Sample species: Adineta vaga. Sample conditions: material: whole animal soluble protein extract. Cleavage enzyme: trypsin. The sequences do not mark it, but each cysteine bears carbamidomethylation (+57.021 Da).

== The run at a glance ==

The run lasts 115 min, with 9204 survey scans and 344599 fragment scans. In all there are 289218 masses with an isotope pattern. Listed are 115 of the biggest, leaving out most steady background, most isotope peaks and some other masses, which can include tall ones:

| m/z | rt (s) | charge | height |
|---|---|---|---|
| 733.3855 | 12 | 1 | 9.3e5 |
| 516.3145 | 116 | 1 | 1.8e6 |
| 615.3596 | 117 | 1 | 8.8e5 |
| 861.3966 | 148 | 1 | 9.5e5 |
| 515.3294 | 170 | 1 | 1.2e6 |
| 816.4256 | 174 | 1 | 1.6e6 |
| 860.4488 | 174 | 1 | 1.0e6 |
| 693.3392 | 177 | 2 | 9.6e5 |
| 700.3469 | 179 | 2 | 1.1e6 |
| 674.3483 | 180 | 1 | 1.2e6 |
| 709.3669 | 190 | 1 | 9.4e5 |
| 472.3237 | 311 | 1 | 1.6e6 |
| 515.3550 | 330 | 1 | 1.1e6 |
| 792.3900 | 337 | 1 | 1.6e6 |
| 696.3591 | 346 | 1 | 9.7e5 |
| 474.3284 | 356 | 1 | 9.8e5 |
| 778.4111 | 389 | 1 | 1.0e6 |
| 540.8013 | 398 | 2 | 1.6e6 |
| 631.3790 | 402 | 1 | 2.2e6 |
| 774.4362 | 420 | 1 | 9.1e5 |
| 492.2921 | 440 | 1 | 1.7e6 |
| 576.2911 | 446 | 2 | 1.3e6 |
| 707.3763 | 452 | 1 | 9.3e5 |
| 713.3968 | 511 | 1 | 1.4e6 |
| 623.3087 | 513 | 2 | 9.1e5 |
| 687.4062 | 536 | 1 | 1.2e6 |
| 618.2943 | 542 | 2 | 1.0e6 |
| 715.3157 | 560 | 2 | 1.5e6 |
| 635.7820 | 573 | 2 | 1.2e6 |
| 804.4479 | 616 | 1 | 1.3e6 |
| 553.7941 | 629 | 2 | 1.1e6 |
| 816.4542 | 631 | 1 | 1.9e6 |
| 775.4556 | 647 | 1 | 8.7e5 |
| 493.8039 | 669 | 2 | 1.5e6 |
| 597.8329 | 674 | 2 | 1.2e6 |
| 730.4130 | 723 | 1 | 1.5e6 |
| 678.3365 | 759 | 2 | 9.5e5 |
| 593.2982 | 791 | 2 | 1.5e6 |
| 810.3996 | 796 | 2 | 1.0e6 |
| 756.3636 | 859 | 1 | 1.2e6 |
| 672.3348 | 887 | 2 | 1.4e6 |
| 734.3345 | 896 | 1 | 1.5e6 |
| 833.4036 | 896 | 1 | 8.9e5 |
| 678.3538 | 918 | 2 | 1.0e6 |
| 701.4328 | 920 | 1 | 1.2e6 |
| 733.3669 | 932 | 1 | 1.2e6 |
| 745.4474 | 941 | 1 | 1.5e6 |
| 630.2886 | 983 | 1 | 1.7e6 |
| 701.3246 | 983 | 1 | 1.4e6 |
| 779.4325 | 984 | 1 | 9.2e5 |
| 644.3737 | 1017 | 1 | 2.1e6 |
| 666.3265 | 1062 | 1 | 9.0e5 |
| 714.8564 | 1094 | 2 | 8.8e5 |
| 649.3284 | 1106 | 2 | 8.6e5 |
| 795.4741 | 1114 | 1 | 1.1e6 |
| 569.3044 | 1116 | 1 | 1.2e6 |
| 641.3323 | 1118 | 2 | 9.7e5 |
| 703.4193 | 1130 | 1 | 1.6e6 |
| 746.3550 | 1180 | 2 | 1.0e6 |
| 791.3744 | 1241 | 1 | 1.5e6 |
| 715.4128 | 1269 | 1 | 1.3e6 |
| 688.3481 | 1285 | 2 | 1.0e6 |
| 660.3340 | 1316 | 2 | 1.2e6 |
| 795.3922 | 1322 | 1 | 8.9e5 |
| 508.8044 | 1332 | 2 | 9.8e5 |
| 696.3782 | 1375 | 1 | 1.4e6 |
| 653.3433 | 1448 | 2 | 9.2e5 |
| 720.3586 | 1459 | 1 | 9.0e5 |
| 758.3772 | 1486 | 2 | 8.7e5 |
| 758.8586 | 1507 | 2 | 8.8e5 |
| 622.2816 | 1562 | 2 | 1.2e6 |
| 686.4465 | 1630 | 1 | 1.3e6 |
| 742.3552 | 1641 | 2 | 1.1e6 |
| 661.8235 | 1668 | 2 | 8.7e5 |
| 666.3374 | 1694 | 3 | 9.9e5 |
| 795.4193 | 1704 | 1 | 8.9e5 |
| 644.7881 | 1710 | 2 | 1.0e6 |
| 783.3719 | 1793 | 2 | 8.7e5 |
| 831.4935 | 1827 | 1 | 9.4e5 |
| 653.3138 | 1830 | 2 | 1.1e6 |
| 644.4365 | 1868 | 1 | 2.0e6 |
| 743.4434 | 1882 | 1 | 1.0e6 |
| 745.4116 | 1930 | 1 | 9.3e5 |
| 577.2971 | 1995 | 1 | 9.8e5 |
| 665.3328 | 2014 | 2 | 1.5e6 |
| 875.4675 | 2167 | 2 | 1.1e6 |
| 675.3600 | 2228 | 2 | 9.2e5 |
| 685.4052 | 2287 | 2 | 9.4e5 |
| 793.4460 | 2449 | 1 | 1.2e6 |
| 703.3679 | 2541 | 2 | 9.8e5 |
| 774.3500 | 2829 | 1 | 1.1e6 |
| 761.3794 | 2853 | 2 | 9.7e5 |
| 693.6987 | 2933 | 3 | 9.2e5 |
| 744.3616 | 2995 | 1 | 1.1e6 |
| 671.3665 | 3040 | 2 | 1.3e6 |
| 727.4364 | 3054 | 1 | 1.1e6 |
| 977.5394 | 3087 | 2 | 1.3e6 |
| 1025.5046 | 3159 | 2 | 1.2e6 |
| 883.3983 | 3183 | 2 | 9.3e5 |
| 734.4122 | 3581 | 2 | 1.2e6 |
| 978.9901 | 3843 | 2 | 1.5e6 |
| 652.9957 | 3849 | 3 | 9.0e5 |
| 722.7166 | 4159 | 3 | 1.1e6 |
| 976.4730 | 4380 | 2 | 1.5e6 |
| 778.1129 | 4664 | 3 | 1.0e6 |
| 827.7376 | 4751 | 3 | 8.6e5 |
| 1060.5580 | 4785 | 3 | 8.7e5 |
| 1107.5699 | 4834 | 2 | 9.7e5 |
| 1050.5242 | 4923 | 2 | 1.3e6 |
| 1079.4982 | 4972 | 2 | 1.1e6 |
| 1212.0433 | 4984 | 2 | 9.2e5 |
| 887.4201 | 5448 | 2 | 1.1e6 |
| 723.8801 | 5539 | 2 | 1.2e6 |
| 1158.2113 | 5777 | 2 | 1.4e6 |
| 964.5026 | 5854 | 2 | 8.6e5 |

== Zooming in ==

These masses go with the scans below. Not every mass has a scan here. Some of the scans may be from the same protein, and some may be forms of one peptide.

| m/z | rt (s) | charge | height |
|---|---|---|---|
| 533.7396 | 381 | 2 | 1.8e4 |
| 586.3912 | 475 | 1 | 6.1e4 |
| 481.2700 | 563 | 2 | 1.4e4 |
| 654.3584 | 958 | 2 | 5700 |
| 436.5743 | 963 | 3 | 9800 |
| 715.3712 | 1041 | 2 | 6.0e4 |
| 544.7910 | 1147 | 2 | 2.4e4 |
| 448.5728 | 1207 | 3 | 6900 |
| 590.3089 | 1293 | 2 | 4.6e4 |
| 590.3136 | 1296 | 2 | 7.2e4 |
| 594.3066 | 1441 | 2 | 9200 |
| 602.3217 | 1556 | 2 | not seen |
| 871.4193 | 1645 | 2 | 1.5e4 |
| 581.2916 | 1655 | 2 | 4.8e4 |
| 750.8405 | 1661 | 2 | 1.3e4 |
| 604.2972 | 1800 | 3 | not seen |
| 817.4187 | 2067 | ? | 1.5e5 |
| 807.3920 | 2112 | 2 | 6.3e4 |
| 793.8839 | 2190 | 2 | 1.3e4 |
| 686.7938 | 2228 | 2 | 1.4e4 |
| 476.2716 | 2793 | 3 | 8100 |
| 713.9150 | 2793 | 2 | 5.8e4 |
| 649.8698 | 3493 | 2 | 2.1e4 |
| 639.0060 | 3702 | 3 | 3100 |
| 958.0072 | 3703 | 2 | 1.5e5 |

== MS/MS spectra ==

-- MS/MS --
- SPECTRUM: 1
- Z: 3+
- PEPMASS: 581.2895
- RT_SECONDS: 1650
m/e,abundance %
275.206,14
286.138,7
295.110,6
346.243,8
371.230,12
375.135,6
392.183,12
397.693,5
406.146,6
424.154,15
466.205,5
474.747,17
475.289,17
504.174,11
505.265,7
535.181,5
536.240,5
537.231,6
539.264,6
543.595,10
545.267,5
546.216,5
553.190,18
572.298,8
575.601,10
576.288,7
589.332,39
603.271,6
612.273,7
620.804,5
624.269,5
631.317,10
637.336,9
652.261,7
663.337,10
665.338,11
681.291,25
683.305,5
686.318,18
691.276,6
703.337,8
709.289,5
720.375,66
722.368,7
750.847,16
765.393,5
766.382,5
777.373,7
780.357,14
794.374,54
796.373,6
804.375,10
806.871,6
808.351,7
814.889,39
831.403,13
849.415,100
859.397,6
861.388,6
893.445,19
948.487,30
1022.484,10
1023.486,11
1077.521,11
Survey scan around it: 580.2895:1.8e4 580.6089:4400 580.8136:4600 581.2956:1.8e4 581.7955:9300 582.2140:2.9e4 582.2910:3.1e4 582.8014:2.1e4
Assigned peaks: 275.206 = y2, 346.243 = y3, 475.289 = y4, 589.332 = y5, 720.375 = y6, 849.415 = y7, 948.487 = y8, 474.747 = y8^2, 1077.521 = y9, 539.264 = y9^2, 620.804 = y10^2, 686.318 = y11^2, 750.847 = y12^2, 814.889 = y13^2, 543.595 = y13^3, 371.230 = b3, 665.338 = b5, 794.374 = b6, 397.693 = b6^2, 893.445 = b7, 1022.484 = b8, 572.298 = y5-NH3, 703.337 = y6-NH3, 831.403 = y7-H2O, 637.336 = a5, 766.382 = a6, 295.110 = int. MY, 375.135 = int. EMN, 392.183 = int. YEV, 406.146 = int. EMY-H2O, 424.154 = int. EMY, 504.174 = int. EMNE, 1023.486 = b8 iso1
Proposed peptides: {"IKEMYEVEMNEAKK": "secure, 99%"}
From: IF rod domain-containing protein (EDS130_LOCUS3752, A0A813RAY7, Adineta ricciae)

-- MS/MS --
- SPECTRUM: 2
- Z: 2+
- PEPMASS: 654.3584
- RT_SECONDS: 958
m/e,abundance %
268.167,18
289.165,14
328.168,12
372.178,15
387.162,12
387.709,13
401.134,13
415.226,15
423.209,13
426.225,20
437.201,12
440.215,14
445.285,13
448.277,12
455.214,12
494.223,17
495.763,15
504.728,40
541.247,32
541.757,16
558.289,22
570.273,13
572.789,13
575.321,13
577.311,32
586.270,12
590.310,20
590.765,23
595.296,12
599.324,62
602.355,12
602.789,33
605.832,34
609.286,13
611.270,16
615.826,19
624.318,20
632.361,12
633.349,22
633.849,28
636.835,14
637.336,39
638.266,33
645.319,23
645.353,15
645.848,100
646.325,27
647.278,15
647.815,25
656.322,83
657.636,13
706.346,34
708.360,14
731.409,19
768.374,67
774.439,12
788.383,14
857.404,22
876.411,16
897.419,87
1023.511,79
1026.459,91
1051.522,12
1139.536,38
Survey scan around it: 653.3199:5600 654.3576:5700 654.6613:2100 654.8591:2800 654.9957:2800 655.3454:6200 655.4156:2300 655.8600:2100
Assigned peaks: 602.355 = y5, 731.409 = y6, 1023.511 = y8, 590.310 = y9^2, 577.311 = b4, 706.346 = b5, 558.289 = b9-H2O^2, 645.353 = prec-H2O^2, 645.848 = prec-NH3^2, 372.178 = int. EEI
Proposed peptides: {"KRYEEILNSR": "probable, 90%"}
From: IF rod domain-containing protein (EDS130_LOCUS3752, A0A813RAY7, Adineta ricciae)

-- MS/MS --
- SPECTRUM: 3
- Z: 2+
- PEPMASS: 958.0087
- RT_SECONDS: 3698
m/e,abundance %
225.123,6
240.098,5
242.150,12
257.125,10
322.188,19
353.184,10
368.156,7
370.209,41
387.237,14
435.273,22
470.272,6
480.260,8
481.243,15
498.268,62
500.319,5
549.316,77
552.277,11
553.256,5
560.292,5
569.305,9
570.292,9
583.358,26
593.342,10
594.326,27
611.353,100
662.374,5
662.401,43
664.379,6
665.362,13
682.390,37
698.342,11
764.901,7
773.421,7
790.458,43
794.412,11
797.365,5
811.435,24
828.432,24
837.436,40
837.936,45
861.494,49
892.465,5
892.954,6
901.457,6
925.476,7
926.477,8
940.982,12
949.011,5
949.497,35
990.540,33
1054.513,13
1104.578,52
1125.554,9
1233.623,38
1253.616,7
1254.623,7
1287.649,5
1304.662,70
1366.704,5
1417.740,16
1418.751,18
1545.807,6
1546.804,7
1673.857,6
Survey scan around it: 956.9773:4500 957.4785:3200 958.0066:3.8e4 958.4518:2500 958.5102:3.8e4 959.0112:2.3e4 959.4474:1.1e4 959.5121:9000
Assigned peaks: 322.188 = y2, 435.273 = y3, 549.316 = y4, 662.401 = y5, 790.458 = y6, 861.494 = y7, 990.540 = y8, 1104.578 = y9, 1233.623 = y10, 1304.662 = y11, 1417.740 = y12, 1545.807 = y13, 1673.857 = y14, 837.436 = y14^2, 901.457 = y15^2, 242.150 = b2, 370.209 = b3, 498.268 = b4, 611.353 = b5, 682.390 = b6, 811.435 = b7, 925.476 = b8, 1054.513 = b9, 1125.554 = b10, 1253.616 = b11, 1366.704 = b12, 828.432 = y14-H2O^2, 892.465 = y15-H2O^2, 892.954 = y15-NH3^2, 225.123 = b2-NH3, 353.184 = b3-NH3, 480.260 = b4-H2O, 481.243 = b4-NH3, 593.342 = b5-H2O, 594.326 = b5-NH3, 664.379 = b6-H2O, 665.362 = b6-NH3, 794.412 = b7-NH3, 470.272 = a4, 583.358 = a5, 949.497 = prec-NH3^2, 257.125 = int. QQ, 837.936 = y14^2 iso1, 926.477 = b8 iso1, 1254.623 = b11 iso1, 1418.751 = y12 iso1, 1546.804 = y13 iso1
Proposed peptides: {"LQQQIAENEAQINLFR": "secure, 99%"}
From: IF rod domain-containing protein (EDS130_LOCUS3752, A0A813RAY7, Adineta ricciae)

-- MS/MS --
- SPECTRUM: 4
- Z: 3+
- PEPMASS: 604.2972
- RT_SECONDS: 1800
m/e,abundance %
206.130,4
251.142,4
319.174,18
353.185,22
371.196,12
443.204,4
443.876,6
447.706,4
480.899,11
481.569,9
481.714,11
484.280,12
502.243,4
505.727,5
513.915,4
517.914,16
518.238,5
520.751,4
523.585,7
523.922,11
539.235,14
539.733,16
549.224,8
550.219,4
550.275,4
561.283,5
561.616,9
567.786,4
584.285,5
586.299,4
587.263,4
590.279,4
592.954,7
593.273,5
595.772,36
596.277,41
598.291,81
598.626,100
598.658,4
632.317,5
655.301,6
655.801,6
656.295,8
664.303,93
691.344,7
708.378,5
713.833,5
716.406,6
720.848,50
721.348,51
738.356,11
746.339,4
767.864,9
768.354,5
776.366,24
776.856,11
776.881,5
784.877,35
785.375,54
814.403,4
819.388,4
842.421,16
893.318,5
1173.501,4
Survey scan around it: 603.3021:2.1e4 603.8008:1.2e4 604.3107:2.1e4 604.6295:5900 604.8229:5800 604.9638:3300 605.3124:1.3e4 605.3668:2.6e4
Assigned peaks: 319.174 = y3, 549.224 = y5, 481.714 = y8^2, 539.235 = y9^2, 595.772 = y10^2, 664.303 = y11^2, 720.848 = y12^2, 480.899 = y12^3, 784.877 = y13^2, 523.585 = y13^3, 561.283 = y14^3, 371.196 = b3, 484.280 = b4, 1173.501 = y10-NH3, 587.263 = y10-NH3^2, 655.301 = y11-H2O^2, 655.801 = y11-NH3^2, 776.366 = y13-NH3^2, 353.185 = b3-H2O, 716.406 = b6-H2O, 738.356 = b12-NH3^2, 598.291 = prec-H2O^3, 598.626 = prec-NH3^3, 523.922 = y13^3 iso1, 539.733 = y9^2 iso1, 561.616 = y14^3 iso1, 596.277 = y10^2 iso1, 721.348 = y12^2 iso1, 785.375 = y13^2 iso1
Proposed peptides: {"ELQLHIDQERDDGSR": "secure, 99%"}
From: a variant or close relative of IF rod domain-containing protein (EDS130_LOCUS3752, A0A813RAY7, Adineta ricciae)

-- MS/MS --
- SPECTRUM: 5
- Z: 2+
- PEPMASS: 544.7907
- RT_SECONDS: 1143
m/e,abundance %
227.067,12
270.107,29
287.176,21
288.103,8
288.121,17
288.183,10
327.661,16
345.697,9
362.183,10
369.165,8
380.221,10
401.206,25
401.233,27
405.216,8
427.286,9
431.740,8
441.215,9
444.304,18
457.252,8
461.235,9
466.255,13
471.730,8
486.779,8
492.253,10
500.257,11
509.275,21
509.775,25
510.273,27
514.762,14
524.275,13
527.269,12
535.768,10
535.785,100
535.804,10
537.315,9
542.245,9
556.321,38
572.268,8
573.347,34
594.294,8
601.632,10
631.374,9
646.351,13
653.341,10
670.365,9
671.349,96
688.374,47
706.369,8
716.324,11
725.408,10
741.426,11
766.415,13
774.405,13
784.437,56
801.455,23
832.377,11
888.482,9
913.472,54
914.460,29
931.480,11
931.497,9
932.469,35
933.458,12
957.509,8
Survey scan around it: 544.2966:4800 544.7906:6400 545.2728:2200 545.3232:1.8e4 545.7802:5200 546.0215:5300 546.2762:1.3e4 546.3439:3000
Assigned peaks: 444.304 = y3, 573.347 = y4, 287.176 = y4^2, 688.374 = y5, 801.455 = y6, 401.233 = y6^2, 509.275 = y8^2, 288.121 = b3, 401.206 = b4, 914.460 = b8, 556.321 = y4-NH3, 670.365 = y5-H2O, 671.349 = y5-NH3, 784.437 = y6-NH3, 913.472 = y7-NH3, 500.257 = y8-H2O^2, 270.107 = b3-H2O, 535.785 = prec-H2O^2, 509.775 = y8^2 iso1, 510.273 = y8^2 iso2
Proposed peptides: {"ASEIDELRR": "probable, 90%"}
From: a variant or close relative of IF rod domain-containing protein (EDS130_LOCUS3752, A0A813RAY7, Adineta ricciae)

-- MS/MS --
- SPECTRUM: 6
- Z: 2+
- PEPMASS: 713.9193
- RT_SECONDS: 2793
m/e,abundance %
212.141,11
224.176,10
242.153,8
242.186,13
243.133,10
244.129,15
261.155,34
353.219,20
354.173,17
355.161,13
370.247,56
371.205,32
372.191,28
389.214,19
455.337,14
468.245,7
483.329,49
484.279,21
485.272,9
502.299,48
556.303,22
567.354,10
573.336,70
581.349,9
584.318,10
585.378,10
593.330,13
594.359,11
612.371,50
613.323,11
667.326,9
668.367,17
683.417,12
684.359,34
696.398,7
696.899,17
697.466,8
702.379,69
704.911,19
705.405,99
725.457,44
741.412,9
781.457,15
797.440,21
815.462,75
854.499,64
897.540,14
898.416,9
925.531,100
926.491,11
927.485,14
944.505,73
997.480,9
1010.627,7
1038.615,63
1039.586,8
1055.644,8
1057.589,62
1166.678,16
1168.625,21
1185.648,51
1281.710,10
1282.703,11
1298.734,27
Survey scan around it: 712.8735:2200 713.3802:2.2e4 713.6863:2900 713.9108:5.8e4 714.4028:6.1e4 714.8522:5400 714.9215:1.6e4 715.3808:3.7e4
Assigned peaks: 261.155 = y2, 389.214 = y3, 502.299 = y4, 573.336 = y5, 702.379 = y6, 815.462 = y7, 944.505 = y8, 1057.589 = y9, 1185.648 = y10, 593.330 = y10^2, 1298.734 = y11, 242.186 = b2, 370.247 = b3, 483.329 = b4, 612.371 = b5, 725.457 = b6, 854.499 = b7, 925.531 = b8, 1038.615 = b9, 1166.678 = b10, 244.129 = y2-NH3, 371.205 = y3-H2O, 372.191 = y3-NH3, 485.272 = y4-NH3, 926.491 = y8-H2O, 927.485 = y8-NH3, 1039.586 = y9-H2O, 1168.625 = y10-NH3, 584.318 = y10-H2O^2, 1281.710 = y11-NH3, 224.176 = b2-H2O, 353.219 = b3-NH3, 594.359 = b5-H2O, 455.337 = a4, 697.466 = a6, 897.540 = a8, 1010.627 = a9, 704.911 = prec-H2O^2, 705.405 = prec-NH3^2, 243.133 = int. LE, 484.279 = int. LQLE, 1282.703 = y11-NH3 iso1
Proposed peptides: {"KLQLELEALQNK": "secure, 99%"}
From: IF rod domain-containing protein (EDS130_LOCUS3752, A0A813RAY7, Adineta ricciae)

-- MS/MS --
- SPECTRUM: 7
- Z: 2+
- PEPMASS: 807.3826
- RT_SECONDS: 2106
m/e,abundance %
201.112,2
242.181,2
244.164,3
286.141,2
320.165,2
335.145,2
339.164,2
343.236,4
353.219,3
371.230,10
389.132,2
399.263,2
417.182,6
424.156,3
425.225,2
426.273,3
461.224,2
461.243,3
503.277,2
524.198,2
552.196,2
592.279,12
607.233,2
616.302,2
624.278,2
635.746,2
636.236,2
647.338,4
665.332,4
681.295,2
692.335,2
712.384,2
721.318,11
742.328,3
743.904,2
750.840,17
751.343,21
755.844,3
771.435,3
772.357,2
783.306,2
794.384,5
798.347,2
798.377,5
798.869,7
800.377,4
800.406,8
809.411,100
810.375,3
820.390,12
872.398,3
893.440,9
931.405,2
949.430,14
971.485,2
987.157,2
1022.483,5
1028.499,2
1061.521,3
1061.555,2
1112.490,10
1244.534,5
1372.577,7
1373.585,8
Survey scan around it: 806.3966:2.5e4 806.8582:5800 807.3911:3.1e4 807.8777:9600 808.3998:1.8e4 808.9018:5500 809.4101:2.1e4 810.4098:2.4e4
Relative to scan 1, this peptide measures about 128.10 Da lighter. Shared peaks include that scan's b3, b5, b6, b7 and b8. Shifted by that mass: scan 1's y5 to 461.243 (y4 here), y6 to 592.279 (y5 here), y7 to 721.318 (y6 here), y8 to 820.390 (y7 here), y9 to 949.430 (y8 here).
Assigned peaks: 461.243 = y4, 592.279 = y5, 721.318 = y6, 820.390 = y7, 949.430 = y8, 1112.490 = y9, 1372.577 = y11, 750.840 = y12^2, 371.230 = b3, 665.332 = b5, 794.384 = b6, 893.440 = b7, 1022.483 = b8, 931.405 = y8-H2O, 742.328 = y12-NH3^2, 353.219 = b3-H2O, 343.236 = a3, 798.377 = prec-H2O^2, 798.869 = prec-NH3^2, 424.156 = int. EMY, 751.343 = y12^2 iso1, 1373.585 = y11 iso1
Proposed peptides: {"IKEMYEVEMNEAK": "secure, 99%"}
From: IF rod domain-containing protein (EDS130_LOCUS3752, A0A813RAY7, Adineta ricciae)

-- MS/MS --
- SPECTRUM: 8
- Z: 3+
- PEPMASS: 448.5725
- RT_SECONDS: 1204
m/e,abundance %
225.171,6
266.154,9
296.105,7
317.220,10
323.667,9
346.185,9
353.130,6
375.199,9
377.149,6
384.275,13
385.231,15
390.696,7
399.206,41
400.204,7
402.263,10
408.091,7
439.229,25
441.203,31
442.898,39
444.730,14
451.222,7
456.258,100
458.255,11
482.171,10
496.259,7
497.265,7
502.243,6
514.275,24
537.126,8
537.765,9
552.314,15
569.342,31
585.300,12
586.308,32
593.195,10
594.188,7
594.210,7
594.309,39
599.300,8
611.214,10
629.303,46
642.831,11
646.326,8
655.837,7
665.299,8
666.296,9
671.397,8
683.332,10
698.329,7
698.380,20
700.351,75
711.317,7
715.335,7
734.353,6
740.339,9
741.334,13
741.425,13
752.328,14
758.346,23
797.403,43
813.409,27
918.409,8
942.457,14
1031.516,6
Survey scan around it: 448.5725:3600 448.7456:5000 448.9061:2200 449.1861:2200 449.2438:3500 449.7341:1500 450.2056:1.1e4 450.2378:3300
Assigned peaks: 402.263 = y3, 266.154 = y4^2, 646.326 = y5, 323.667 = y5^2, 444.730 = y7^2, 502.243 = y8^2, 537.765 = y9^2, 594.309 = y10^2, 456.258 = b4, 569.342 = b5, 698.380 = b6, 813.409 = b7, 942.457 = b8, 585.300 = b10^2, 385.231 = y3-NH3, 514.275 = y4-NH3, 629.303 = y5-NH3, 758.346 = y6-NH3, 439.229 = b4-NH3, 552.314 = b5-NH3, 442.898 = prec-NH3^3
Proposed peptides: {"RLADLEDEARR": "probable, 90%", "RIADLEDEARR": "outside chance, 10%"}
These differ only by I and L, which have the same mass.
From: a variant or close relative of IF rod domain-containing protein (EDS130_LOCUS3752, A0A813RAY7, Adineta ricciae)

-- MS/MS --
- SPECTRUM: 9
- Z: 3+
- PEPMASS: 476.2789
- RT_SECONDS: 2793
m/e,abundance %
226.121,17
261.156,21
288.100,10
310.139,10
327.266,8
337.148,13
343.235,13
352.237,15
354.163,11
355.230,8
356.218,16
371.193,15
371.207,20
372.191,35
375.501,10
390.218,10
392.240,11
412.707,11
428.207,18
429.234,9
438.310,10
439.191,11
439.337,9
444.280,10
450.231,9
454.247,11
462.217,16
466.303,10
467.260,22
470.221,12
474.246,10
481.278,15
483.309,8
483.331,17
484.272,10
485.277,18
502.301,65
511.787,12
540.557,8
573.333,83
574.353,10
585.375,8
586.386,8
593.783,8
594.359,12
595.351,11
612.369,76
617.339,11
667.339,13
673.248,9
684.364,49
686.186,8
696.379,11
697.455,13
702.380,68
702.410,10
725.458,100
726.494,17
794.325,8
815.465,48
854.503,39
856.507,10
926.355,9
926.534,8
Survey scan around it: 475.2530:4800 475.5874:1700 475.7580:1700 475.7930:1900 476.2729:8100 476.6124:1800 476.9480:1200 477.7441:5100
The same neutral mass as scan 6, in a different charge state and at about the same time. Shared peaks include that scan's b5, b6, b7, y2, y4, y5, y6 and y7.
Assigned peaks: 261.156 = y2, 502.301 = y4, 573.333 = y5, 702.380 = y6, 815.465 = y7, 483.331 = b4, 612.369 = b5, 725.458 = b6, 854.503 = b7, 371.207 = y3-H2O, 372.191 = y3-NH3, 485.277 = y4-NH3, 684.364 = y6-H2O, 352.237 = b3-H2O, 466.303 = b4-NH3, 594.359 = b5-H2O, 595.351 = b5-NH3, 356.218 = int. LEL, 371.193 = int. QLE
Proposed peptides: {"KLQLELEALQNK": "secure, 99%"}
From: IF rod domain-containing protein (EDS130_LOCUS3752, A0A813RAY7, Adineta ricciae)

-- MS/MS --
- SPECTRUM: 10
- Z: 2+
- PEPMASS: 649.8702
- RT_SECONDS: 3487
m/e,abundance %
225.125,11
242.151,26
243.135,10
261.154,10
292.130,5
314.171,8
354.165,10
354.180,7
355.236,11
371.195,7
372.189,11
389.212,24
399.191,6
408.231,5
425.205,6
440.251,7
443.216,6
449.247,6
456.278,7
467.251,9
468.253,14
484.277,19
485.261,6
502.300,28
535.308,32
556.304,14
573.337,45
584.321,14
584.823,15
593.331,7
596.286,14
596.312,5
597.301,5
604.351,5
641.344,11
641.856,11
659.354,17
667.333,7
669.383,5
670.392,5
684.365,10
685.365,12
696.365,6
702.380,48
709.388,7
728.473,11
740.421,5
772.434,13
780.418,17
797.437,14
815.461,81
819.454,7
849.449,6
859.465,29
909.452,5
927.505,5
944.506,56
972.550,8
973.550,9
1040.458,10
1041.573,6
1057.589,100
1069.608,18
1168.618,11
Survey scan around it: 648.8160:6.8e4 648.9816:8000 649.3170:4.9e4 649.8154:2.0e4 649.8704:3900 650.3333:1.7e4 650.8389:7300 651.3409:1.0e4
Compared with scan 9, this peptide measures about 128.09 Da lighter. The peaks in common include that scan's y2, y4, y5, y6 and y7. Shifted by that mass: scan 9's b4 to 355.236 (b3 here), b5 to 484.277 (b4 here).
Assigned peaks: 261.154 = y2, 389.212 = y3, 502.300 = y4, 573.337 = y5, 702.380 = y6, 815.461 = y7, 408.231 = y7^2, 944.506 = y8, 1057.589 = y9, 593.331 = y10^2, 242.151 = b2, 355.236 = b3, 484.277 = b4, 797.437 = b7, 372.189 = y3-NH3, 556.304 = y5-NH3, 684.365 = y6-H2O, 1168.618 = y10-NH3, 584.321 = y10-H2O^2, 584.823 = y10-NH3^2, 225.125 = b2-NH3, 467.251 = b4-NH3, 709.388 = b6-NH3, 780.418 = b7-NH3, 641.344 = prec-NH3^2, 243.135 = int. LE, 314.171 = int. LEA, 371.195 = int. QLE, 443.216 = int. ELEA, 485.261 = int. LELE
Proposed peptides: {"LQLELEALQNK": "secure, 99%"}
From: IF rod domain-containing protein (EDS130_LOCUS3752, A0A813RAY7, Adineta ricciae)

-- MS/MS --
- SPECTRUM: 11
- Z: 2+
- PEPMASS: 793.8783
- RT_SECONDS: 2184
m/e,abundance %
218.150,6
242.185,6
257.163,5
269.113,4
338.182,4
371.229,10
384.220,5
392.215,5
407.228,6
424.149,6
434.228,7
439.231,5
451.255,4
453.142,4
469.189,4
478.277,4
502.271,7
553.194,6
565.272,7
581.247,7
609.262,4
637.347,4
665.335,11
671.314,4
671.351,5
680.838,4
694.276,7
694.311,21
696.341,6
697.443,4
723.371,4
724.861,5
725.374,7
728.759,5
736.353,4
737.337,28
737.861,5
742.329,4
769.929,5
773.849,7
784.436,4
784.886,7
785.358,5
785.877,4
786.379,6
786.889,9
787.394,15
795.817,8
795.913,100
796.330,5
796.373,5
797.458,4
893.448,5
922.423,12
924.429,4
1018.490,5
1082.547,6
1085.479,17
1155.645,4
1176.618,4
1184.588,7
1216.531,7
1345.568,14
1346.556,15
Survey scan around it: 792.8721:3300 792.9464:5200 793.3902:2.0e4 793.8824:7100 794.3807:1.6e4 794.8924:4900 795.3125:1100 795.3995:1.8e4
Assigned peaks: 218.150 = y2, 434.228 = y4, 565.272 = y5, 694.311 = y6, 922.423 = y8, 1085.479 = y9, 1216.531 = y10, 1345.568 = y11, 737.337 = y12^2, 242.185 = b2, 371.229 = b3, 502.271 = b4, 665.335 = b5, 893.448 = b7, 785.358 = prec-NH3^2
Proposed peptides: {"IKEMYEVEMSEAK": "secure, 99%"}
From: a variant or close relative of IF rod domain-containing protein (EDS130_LOCUS3752, A0A813RAY7, Adineta ricciae)

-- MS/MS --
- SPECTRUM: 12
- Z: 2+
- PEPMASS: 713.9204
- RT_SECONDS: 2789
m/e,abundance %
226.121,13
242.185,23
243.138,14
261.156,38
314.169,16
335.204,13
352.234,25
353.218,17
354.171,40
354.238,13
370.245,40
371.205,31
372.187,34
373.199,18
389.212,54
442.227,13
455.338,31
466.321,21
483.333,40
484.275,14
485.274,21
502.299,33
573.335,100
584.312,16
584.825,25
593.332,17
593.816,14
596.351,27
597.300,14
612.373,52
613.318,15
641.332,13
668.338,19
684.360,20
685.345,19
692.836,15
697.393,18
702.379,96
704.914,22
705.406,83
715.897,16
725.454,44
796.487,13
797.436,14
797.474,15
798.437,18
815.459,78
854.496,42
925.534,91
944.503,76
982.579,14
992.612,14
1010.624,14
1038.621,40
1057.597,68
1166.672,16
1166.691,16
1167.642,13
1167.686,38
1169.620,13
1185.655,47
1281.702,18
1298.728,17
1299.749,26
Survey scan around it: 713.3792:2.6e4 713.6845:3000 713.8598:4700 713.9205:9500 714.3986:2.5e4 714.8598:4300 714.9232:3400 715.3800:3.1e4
The same precursor as scan 6 and at about the same time. The peaks in common include that scan's y5, y6, y7, y8, y9, y10, y10^2 and y11.
Assigned peaks: 261.156 = y2, 389.212 = y3, 502.299 = y4, 573.335 = y5, 702.379 = y6, 815.459 = y7, 944.503 = y8, 1057.597 = y9, 1185.655 = y10, 593.332 = y10^2, 1298.728 = y11, 242.185 = b2, 370.245 = b3, 483.333 = b4, 612.373 = b5, 725.454 = b6, 854.496 = b7, 925.534 = b8, 1038.621 = b9, 1166.672 = b10, 371.205 = y3-H2O, 372.187 = y3-NH3, 485.274 = y4-NH3, 684.360 = y6-H2O, 685.345 = y6-NH3, 798.437 = y7-NH3, 1167.642 = y10-H2O, 584.312 = y10-H2O^2, 1281.702 = y11-NH3, 352.234 = b3-H2O, 353.218 = b3-NH3, 1010.624 = a9, 704.914 = prec-H2O^2, 705.406 = prec-NH3^2, 314.169 = int. LEA, 442.227 = int. EALQ, 484.275 = int. LQLE
Proposed peptides: {"KLQLELEALQNK": "secure, 99%"}
From: IF rod domain-containing protein (EDS130_LOCUS3752, A0A813RAY7, Adineta ricciae)

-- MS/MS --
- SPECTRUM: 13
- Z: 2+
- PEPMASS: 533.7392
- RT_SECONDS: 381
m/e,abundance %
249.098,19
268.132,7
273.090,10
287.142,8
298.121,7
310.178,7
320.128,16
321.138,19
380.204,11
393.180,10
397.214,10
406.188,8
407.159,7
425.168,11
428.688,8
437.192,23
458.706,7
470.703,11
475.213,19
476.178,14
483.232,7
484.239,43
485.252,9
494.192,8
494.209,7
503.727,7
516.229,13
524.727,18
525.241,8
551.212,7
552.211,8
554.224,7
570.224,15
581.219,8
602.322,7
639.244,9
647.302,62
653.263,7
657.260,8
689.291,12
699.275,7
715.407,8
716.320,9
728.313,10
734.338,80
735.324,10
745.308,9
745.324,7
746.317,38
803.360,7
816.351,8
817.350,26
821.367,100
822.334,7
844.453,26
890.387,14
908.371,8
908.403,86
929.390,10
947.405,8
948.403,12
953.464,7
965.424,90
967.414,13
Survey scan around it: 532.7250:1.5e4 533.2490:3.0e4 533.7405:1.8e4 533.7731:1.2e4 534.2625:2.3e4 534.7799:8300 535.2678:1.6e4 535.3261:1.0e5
Assigned peaks: 310.178 = y2, 397.214 = y3, 484.239 = y4, 647.302 = y5, 734.338 = y6, 821.367 = y7, 908.403 = y8, 965.424 = y9, 716.320 = y6-H2O, 803.360 = y7-H2O, 890.387 = y8-H2O, 947.405 = y9-H2O, 948.403 = y9-NH3, 524.727 = prec-H2O^2, 425.168 = int. SSSY
Proposed peptides: {"TGSSSYSSYK": "secure, 99%"}
From: a variant or close relative of IF rod domain-containing protein (EDS130_LOCUS3752, A0A813RAY7, Adineta ricciae)

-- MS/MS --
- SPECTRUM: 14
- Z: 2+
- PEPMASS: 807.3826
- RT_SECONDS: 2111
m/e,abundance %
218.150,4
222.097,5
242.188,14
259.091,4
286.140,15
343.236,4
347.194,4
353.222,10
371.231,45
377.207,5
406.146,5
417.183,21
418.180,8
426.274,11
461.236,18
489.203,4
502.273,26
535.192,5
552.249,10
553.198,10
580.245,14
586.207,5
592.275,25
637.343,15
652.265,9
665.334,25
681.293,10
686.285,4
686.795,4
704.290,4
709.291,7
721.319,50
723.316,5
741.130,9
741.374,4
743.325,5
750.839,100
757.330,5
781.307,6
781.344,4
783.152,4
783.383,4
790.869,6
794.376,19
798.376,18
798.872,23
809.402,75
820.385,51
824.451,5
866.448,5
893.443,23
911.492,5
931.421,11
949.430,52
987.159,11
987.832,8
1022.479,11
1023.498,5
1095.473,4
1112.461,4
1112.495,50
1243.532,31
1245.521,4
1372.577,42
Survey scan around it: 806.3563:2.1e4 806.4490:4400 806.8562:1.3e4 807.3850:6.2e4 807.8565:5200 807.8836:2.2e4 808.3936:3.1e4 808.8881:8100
The same precursor as scan 7 and at about the same time. Recurring here: that scan's y4, y5, y6, y7, y8, y9, y11 and y12^2.
Assigned peaks: 218.150 = y2, 347.194 = y3, 461.236 = y4, 592.275 = y5, 721.319 = y6, 820.385 = y7, 949.430 = y8, 1112.495 = y9, 1243.532 = y10, 1372.577 = y11, 686.795 = y11^2, 750.839 = y12^2, 242.188 = b2, 371.231 = b3, 502.273 = b4, 665.334 = b5, 794.376 = b6, 893.443 = b7, 1022.479 = b8, 704.290 = y6-NH3, 931.421 = y8-H2O, 1095.473 = y9-NH3, 353.222 = b3-H2O, 343.236 = a3, 637.343 = a5, 798.376 = prec-H2O^2, 798.872 = prec-NH3^2, 489.203 = int. EVEM, 552.249 = int. KEMY, 553.198 = int. EMYE
Proposed peptides: {"IKEMYEVEMNEAK": "secure, 99%"}
From: IF rod domain-containing protein (EDS130_LOCUS3752, A0A813RAY7, Adineta ricciae)

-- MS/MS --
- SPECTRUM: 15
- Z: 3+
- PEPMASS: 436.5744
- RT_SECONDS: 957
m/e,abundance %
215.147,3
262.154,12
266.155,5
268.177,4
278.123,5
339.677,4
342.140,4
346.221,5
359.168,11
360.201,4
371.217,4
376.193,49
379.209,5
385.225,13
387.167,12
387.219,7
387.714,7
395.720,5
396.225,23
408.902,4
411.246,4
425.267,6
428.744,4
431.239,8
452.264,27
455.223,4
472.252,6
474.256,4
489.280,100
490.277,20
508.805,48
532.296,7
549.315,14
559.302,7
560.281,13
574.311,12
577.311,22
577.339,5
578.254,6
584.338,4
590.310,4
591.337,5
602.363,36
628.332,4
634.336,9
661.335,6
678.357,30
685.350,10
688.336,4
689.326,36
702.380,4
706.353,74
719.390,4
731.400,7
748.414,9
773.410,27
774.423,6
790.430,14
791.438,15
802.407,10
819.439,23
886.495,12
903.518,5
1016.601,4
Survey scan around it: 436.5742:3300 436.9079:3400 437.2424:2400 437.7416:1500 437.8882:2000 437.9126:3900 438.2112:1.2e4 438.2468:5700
The same neutral mass as scan 2, in a different charge state and at about the same time. The peaks in common include that scan's b4, b5, y5, y6 and y9^2.
Assigned peaks: 262.154 = y2, 376.193 = y3, 489.280 = y4, 602.363 = y5, 731.400 = y6, 590.310 = y9^2, 577.311 = b4, 706.353 = b5, 819.439 = b6, 359.168 = y3-NH3, 472.252 = y4-NH3, 268.177 = b2-NH3, 431.239 = b3-NH3, 559.302 = b4-H2O, 560.281 = b4-NH3, 688.336 = b5-H2O, 689.326 = b5-NH3, 802.407 = b6-NH3, 549.315 = a4, 678.357 = a5, 791.438 = a6, 578.254 = int. RYEE
Proposed peptides: {"KRYEEILNSR": "secure, 99%"}
From: IF rod domain-containing protein (EDS130_LOCUS3752, A0A813RAY7, Adineta ricciae)

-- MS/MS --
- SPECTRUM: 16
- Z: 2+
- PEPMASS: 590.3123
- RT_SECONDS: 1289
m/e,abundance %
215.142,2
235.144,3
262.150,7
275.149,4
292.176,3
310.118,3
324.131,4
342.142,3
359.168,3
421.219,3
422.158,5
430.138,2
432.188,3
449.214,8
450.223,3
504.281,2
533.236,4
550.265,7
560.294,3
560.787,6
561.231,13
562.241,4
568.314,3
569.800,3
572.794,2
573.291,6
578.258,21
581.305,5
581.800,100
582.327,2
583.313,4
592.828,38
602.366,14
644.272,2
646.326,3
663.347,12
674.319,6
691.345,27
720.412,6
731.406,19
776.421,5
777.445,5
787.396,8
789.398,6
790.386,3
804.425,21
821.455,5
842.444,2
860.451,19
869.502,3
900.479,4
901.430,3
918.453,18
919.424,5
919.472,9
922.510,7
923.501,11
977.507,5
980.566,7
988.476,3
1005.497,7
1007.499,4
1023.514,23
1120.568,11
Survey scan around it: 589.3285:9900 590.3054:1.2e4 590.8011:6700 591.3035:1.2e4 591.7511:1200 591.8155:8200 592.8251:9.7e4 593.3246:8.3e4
Compared with scan 15, this peptide measures about 128.09 Da lighter. The peaks in common include that scan's y2, y5 and y6. Shifted by that mass: that scan's b4 to 449.214 (b3 here), b5 to 578.258 (b4 here), b6 to 691.345 (b5 here).
Assigned peaks: 262.150 = y2, 602.366 = y5, 731.406 = y6, 860.451 = y7, 1023.514 = y8, 449.214 = b3, 578.258 = b4, 691.345 = b5, 804.425 = b6, 918.453 = b7, 1005.497 = b8, 359.168 = y3-NH3, 842.444 = y7-H2O, 432.188 = b3-NH3, 561.231 = b4-NH3, 674.319 = b5-NH3, 787.396 = b6-NH3, 901.430 = b7-NH3, 988.476 = b8-NH3, 292.176 = a2, 421.219 = a3, 550.265 = a4, 663.347 = a5, 977.507 = a8, 581.305 = prec-H2O^2, 581.800 = prec-NH3^2, 422.158 = int. YEE
Proposed peptides: {"RYEEILNSR": "secure, 99%"}
From: IF rod domain-containing protein (EDS130_LOCUS3752, A0A813RAY7, Adineta ricciae)

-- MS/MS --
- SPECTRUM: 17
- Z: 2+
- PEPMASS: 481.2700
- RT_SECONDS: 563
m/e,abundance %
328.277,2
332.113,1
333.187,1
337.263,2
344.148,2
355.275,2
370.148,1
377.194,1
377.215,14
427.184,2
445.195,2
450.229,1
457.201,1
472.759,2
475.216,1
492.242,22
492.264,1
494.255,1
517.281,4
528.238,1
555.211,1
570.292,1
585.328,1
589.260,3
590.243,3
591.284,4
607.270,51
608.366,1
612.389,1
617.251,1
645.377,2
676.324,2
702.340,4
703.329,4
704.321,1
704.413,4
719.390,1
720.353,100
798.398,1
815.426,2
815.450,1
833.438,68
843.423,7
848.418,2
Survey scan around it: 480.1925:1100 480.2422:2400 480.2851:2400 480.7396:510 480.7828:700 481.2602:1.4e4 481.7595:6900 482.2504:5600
Assigned peaks: 377.215 = y3, 492.242 = y4, 607.270 = y5, 720.353 = y6, 833.438 = y7, 355.275 = b3, 585.328 = b5, 475.216 = y4-NH3, 589.260 = y5-H2O, 590.243 = y5-NH3, 702.340 = y6-H2O, 703.329 = y6-NH3, 815.426 = y7-H2O, 337.263 = b3-H2O, 472.759 = prec-NH3^2, 332.113 = int. DDT, 344.148 = int. IDD, 445.195 = int. IDDT
Proposed peptides: {"KLIDDTTR": "secure, 99%"}
From: IF rod domain-containing protein (EDS130_LOCUS3752, A0A813RAY7, Adineta ricciae)

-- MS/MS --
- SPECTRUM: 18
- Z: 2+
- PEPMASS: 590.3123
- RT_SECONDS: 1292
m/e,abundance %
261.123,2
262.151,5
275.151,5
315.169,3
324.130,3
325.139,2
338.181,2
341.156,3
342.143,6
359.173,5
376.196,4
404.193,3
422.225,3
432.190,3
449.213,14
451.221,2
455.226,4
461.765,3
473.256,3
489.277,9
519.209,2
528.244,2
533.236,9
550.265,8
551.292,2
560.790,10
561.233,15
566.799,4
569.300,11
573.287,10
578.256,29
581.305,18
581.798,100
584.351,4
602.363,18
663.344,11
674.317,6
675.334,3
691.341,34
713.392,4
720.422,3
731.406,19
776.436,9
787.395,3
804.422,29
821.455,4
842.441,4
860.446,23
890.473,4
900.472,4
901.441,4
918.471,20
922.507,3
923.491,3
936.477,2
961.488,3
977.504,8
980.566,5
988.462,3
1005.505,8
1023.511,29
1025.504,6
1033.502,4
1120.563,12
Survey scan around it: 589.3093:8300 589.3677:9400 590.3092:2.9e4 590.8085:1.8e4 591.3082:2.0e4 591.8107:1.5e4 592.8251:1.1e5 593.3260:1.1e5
The same precursor as scan 16 and at about the same time. Shared peaks include scan 16's b6, b7, b8, y2, y5, y6, y7 and y8.
Assigned peaks: 262.151 = y2, 376.196 = y3, 489.277 = y4, 602.363 = y5, 731.406 = y6, 860.446 = y7, 1023.511 = y8, 449.213 = b3, 578.256 = b4, 691.341 = b5, 804.422 = b6, 918.471 = b7, 1005.505 = b8, 359.173 = y3-NH3, 584.351 = y5-H2O, 713.392 = y6-H2O, 842.441 = y7-H2O, 432.190 = b3-NH3, 561.233 = b4-NH3, 674.317 = b5-NH3, 787.395 = b6-NH3, 901.441 = b7-NH3, 451.221 = b7-NH3^2, 988.462 = b8-NH3, 550.265 = a4, 663.344 = a5, 776.436 = a6, 890.473 = a7, 977.504 = a8, 581.305 = prec-H2O^2, 581.798 = prec-NH3^2, 315.169 = int. LNS
Proposed peptides: {"RYEEILNSR": "secure, 99%"}
From: IF rod domain-containing protein (EDS130_LOCUS3752, A0A813RAY7, Adineta ricciae)

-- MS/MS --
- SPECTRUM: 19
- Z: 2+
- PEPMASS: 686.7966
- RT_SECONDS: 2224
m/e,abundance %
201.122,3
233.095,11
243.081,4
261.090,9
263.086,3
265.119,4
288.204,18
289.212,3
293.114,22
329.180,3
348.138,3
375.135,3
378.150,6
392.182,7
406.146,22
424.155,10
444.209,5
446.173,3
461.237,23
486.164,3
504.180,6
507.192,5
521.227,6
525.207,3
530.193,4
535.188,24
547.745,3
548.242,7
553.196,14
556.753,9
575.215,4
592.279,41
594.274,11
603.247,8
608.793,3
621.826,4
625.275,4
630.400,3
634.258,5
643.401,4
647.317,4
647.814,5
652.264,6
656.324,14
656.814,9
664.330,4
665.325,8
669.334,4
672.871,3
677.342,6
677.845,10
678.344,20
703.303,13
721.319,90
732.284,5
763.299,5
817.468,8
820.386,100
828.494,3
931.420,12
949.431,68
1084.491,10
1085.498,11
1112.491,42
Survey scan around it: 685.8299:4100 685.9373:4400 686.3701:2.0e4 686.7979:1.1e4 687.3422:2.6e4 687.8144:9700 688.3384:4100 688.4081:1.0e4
Against scan 7, the neutral mass is about 241.17 Da lighter. Recurring here: scan 7's y4, y5, y6, y7, y8 and y9. Shifted by that mass: that scan's b5 to 424.155 (b3 here), b7 to 652.264 (b5 here).
Assigned peaks: 461.237 = y4, 592.279 = y5, 721.319 = y6, 820.386 = y7, 949.431 = y8, 1112.491 = y9, 556.753 = y9^2, 261.090 = b2, 424.155 = b3, 553.196 = b4, 652.264 = b5, 201.122 = y2-NH3, 329.180 = y3-H2O, 444.209 = y4-NH3, 703.303 = y6-H2O, 931.420 = y8-H2O, 547.745 = y9-H2O^2, 548.242 = y9-NH3^2, 243.081 = b2-H2O, 406.146 = b3-H2O, 535.188 = b4-H2O, 634.258 = b5-H2O, 763.299 = b6-H2O, 233.095 = a2, 265.119 = int. YE-CO, 293.114 = int. YE, 375.135 = int. EMN, 392.182 = int. YEV, 446.173 = int. MNEA, 504.180 = int. EMNE, 521.227 = int. YEVE
Proposed peptides: {"EMYEVEMNEAK": "secure, 99%"}
From: IF rod domain-containing protein (EDS130_LOCUS3752, A0A813RAY7, Adineta ricciae)

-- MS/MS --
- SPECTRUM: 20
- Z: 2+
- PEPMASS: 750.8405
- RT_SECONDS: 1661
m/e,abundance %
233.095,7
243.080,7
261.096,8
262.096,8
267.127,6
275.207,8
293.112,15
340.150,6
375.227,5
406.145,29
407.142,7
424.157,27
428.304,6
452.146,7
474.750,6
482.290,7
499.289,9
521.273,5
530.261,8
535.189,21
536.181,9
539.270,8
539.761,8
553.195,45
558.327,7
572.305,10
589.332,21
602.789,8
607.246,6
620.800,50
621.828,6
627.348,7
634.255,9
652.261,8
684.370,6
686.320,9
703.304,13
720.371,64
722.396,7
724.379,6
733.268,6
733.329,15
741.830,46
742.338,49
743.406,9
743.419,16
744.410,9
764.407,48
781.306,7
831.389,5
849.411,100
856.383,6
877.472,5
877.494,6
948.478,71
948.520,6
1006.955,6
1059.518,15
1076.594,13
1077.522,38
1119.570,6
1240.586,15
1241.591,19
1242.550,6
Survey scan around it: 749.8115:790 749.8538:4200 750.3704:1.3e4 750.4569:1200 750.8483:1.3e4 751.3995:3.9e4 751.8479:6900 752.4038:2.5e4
Compared with scan 19, the neutral mass is about 128.09 Da heavier. The peaks in common include scan 19's b3, b4 and b5. Moved by the same mass: that scan's y4 to 589.332 (y5 here), y5 to 720.371 (y6 here), y6 to 849.411 (y7 here), y7 to 948.478 (y8 here), y8 to 1077.522 (y9 here).
Assigned peaks: 275.207 = y2, 589.332 = y5, 720.371 = y6, 849.411 = y7, 948.478 = y8, 474.750 = y8^2, 1077.522 = y9, 539.270 = y9^2, 1240.586 = y10, 620.800 = y10^2, 686.320 = y11^2, 424.157 = b3, 553.195 = b4, 652.261 = b5, 781.306 = b6, 572.305 = y5-NH3, 831.389 = y7-H2O, 1059.518 = y9-H2O, 530.261 = y9-H2O^2, 243.080 = b2-H2O, 406.145 = b3-H2O, 535.189 = b4-H2O, 634.255 = b5-H2O, 233.095 = a2, 741.830 = prec-H2O^2, 742.338 = prec-NH3^2, 293.112 = int. YE, 1241.591 = y10 iso1
Proposed peptides: {"EMYEVEMNEAKK": "secure, 99%"}
From: IF rod domain-containing protein (EDS130_LOCUS3752, A0A813RAY7, Adineta ricciae)

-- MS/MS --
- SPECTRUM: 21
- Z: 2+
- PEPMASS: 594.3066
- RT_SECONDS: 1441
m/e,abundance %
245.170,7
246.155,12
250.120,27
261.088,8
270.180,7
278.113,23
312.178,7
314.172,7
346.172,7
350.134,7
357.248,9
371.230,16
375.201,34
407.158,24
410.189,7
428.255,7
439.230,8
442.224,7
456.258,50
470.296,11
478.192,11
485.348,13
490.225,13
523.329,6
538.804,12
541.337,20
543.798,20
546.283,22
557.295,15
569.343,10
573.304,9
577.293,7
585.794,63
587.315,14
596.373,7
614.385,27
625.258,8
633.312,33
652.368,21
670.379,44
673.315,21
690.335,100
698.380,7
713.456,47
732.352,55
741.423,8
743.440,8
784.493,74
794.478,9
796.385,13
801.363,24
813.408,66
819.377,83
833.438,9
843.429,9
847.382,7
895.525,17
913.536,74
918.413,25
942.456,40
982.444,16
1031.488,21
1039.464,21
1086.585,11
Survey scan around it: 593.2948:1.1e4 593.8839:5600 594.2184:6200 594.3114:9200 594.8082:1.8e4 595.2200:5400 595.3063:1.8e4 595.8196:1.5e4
Compared with scan 8, this peptide measures about 156.10 Da lighter. Recurring here: scan 8's b4, b5, b6, b7 and b8. Moved by the same mass: scan 8's y5 to 490.225 (y4 here).
Assigned peaks: 246.155 = y2, 375.201 = y3, 490.225 = y4, 732.352 = y6, 847.382 = y7, 918.413 = y8, 1031.488 = y9, 456.258 = b4, 569.343 = b5, 698.380 = b6, 813.408 = b7, 942.456 = b8, 439.230 = b4-NH3, 796.385 = b7-NH3, 585.794 = prec-NH3^2
Proposed peptides: {"RLADLEDEAR": "probable, 90%", "RIADLEDEAR": "outside chance, 10%"}
These differ only by I and L, which have the same mass.
From: a variant or close relative of IF rod domain-containing protein (EDS130_LOCUS3752, A0A813RAY7, Adineta ricciae)

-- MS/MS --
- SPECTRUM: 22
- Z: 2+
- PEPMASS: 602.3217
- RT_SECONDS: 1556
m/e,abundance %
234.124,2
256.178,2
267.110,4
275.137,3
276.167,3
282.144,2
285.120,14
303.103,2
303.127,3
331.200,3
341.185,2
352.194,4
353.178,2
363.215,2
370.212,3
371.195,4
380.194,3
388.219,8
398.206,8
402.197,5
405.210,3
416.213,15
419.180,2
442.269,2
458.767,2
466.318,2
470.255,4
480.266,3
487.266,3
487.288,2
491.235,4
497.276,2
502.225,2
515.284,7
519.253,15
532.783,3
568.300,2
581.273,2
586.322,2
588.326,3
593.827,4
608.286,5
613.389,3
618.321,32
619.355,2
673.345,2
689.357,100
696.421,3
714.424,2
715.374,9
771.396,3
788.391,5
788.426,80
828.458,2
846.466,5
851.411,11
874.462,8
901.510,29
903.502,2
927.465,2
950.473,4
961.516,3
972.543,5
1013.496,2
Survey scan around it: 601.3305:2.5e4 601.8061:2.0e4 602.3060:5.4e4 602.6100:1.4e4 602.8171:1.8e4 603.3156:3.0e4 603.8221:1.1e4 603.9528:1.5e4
Assigned peaks: 276.167 = y2, 405.210 = y3, 519.253 = y4, 618.321 = y5, 689.357 = y6, 788.426 = y7, 901.510 = y8, 972.543 = y9, 303.127 = b4, 416.213 = b5, 515.284 = b6, 586.322 = b7, 502.225 = y4-NH3, 771.396 = y7-NH3, 285.120 = b4-H2O, 398.206 = b5-H2O, 497.276 = b6-H2O, 275.137 = a4, 388.219 = a5, 487.288 = a6
Proposed peptides: {"GSSALVAVNETR": "secure, 99%"}
From: IF rod domain-containing protein (EDS130_LOCUS3752, A0A813RAY7, Adineta ricciae)

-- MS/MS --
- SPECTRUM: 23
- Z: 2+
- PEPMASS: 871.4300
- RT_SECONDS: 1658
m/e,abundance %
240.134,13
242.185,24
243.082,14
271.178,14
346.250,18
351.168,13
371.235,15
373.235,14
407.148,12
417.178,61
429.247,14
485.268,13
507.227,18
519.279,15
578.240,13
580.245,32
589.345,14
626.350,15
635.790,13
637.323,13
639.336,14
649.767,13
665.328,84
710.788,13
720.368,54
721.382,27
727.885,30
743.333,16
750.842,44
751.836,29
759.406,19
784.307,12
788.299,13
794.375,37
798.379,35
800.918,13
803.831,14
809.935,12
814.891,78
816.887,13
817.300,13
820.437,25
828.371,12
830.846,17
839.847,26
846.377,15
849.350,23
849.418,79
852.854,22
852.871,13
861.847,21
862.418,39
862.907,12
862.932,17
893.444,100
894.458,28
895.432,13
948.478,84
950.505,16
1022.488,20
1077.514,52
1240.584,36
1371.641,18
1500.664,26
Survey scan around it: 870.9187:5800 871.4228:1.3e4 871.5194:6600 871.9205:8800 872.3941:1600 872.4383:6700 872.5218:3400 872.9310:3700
Same neutral mass as scan 1, in a different charge state and at about the same time. The peaks in common include scan 1's b8, y3, y6, y7, y8, y9, y12^2 and y13^2.
Assigned peaks: 346.250 = y3, 720.368 = y6, 849.418 = y7, 948.478 = y8, 1077.514 = y9, 1240.584 = y10, 1371.641 = y11, 1500.664 = y12, 750.842 = y12^2, 814.891 = y13^2, 242.185 = b2, 371.235 = b3, 665.328 = b5, 794.375 = b6, 893.444 = b7, 1022.488 = b8, 798.379 = b13^2, 862.418 = prec-H2O^2, 862.907 = prec-NH3^2
Proposed peptides: {"IKEMYEVEMNEAKK": "secure, 99%"}
From: IF rod domain-containing protein (EDS130_LOCUS3752, A0A813RAY7, Adineta ricciae)

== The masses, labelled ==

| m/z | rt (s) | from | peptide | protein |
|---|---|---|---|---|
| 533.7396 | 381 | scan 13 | TGSSSYSSYK | a variant or close relative of IF rod domain-containing protein (A0A813RAY7) |
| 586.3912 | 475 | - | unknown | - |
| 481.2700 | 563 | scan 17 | KLIDDTTR | IF rod domain-containing protein (A0A813RAY7) |
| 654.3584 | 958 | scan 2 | KRYEEILNSR | IF rod domain-containing protein (A0A813RAY7) |
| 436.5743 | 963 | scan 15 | KRYEEILNSR | IF rod domain-containing protein (A0A813RAY7) |
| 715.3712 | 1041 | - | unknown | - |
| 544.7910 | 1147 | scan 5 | ASEIDELRR | a variant or close relative of IF rod domain-containing protein (A0A813RAY7) |
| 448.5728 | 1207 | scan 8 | RLADLEDEARR | a variant or close relative of IF rod domain-containing protein (A0A813RAY7) |
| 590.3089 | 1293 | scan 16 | RYEEILNSR | IF rod domain-containing protein (A0A813RAY7) |
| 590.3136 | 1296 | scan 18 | RYEEILNSR | IF rod domain-containing protein (A0A813RAY7) |
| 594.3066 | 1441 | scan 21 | RLADLEDEAR | a variant or close relative of IF rod domain-containing protein (A0A813RAY7) |
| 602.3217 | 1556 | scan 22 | GSSALVAVNETR | IF rod domain-containing protein (A0A813RAY7) |
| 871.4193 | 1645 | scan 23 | IKEMYEVEMNEAKK | IF rod domain-containing protein (A0A813RAY7) |
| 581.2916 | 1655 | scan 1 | IKEMYEVEMNEAKK | IF rod domain-containing protein (A0A813RAY7) |
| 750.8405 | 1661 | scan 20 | EMYEVEMNEAKK | IF rod domain-containing protein (A0A813RAY7) |
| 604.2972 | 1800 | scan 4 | ELQLHIDQERDDGSR | a variant or close relative of IF rod domain-containing protein (A0A813RAY7) |
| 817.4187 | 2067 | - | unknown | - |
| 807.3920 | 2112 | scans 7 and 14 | IKEMYEVEMNEAK | IF rod domain-containing protein (A0A813RAY7) |
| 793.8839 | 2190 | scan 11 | IKEMYEVEMSEAK | a variant or close relative of IF rod domain-containing protein (A0A813RAY7) |
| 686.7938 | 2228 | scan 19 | EMYEVEMNEAK | IF rod domain-containing protein (A0A813RAY7) |
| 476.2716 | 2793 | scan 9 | KLQLELEALQNK | IF rod domain-containing protein (A0A813RAY7) |
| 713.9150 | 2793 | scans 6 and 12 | KLQLELEALQNK | IF rod domain-containing protein (A0A813RAY7) |
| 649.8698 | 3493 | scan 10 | LQLELEALQNK | IF rod domain-containing protein (A0A813RAY7) |
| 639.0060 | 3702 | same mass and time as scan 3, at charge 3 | LQQQIAENEAQINLFR | IF rod domain-containing protein (A0A813RAY7) |
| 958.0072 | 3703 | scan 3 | LQQQIAENEAQINLFR | IF rod domain-containing protein (A0A813RAY7) |

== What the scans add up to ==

- Scans 1, 2, 3, 4, 5, 6, 7, 8, 9, 10, 11, 12, 13, 14, 15, 16, 17, 18, 19, 20, 21, 22 and 23: 17 peptides of IF rod domain-containing protein (EDS130_LOCUS3752, A0A813RAY7, Adineta ricciae) or of its close relatives.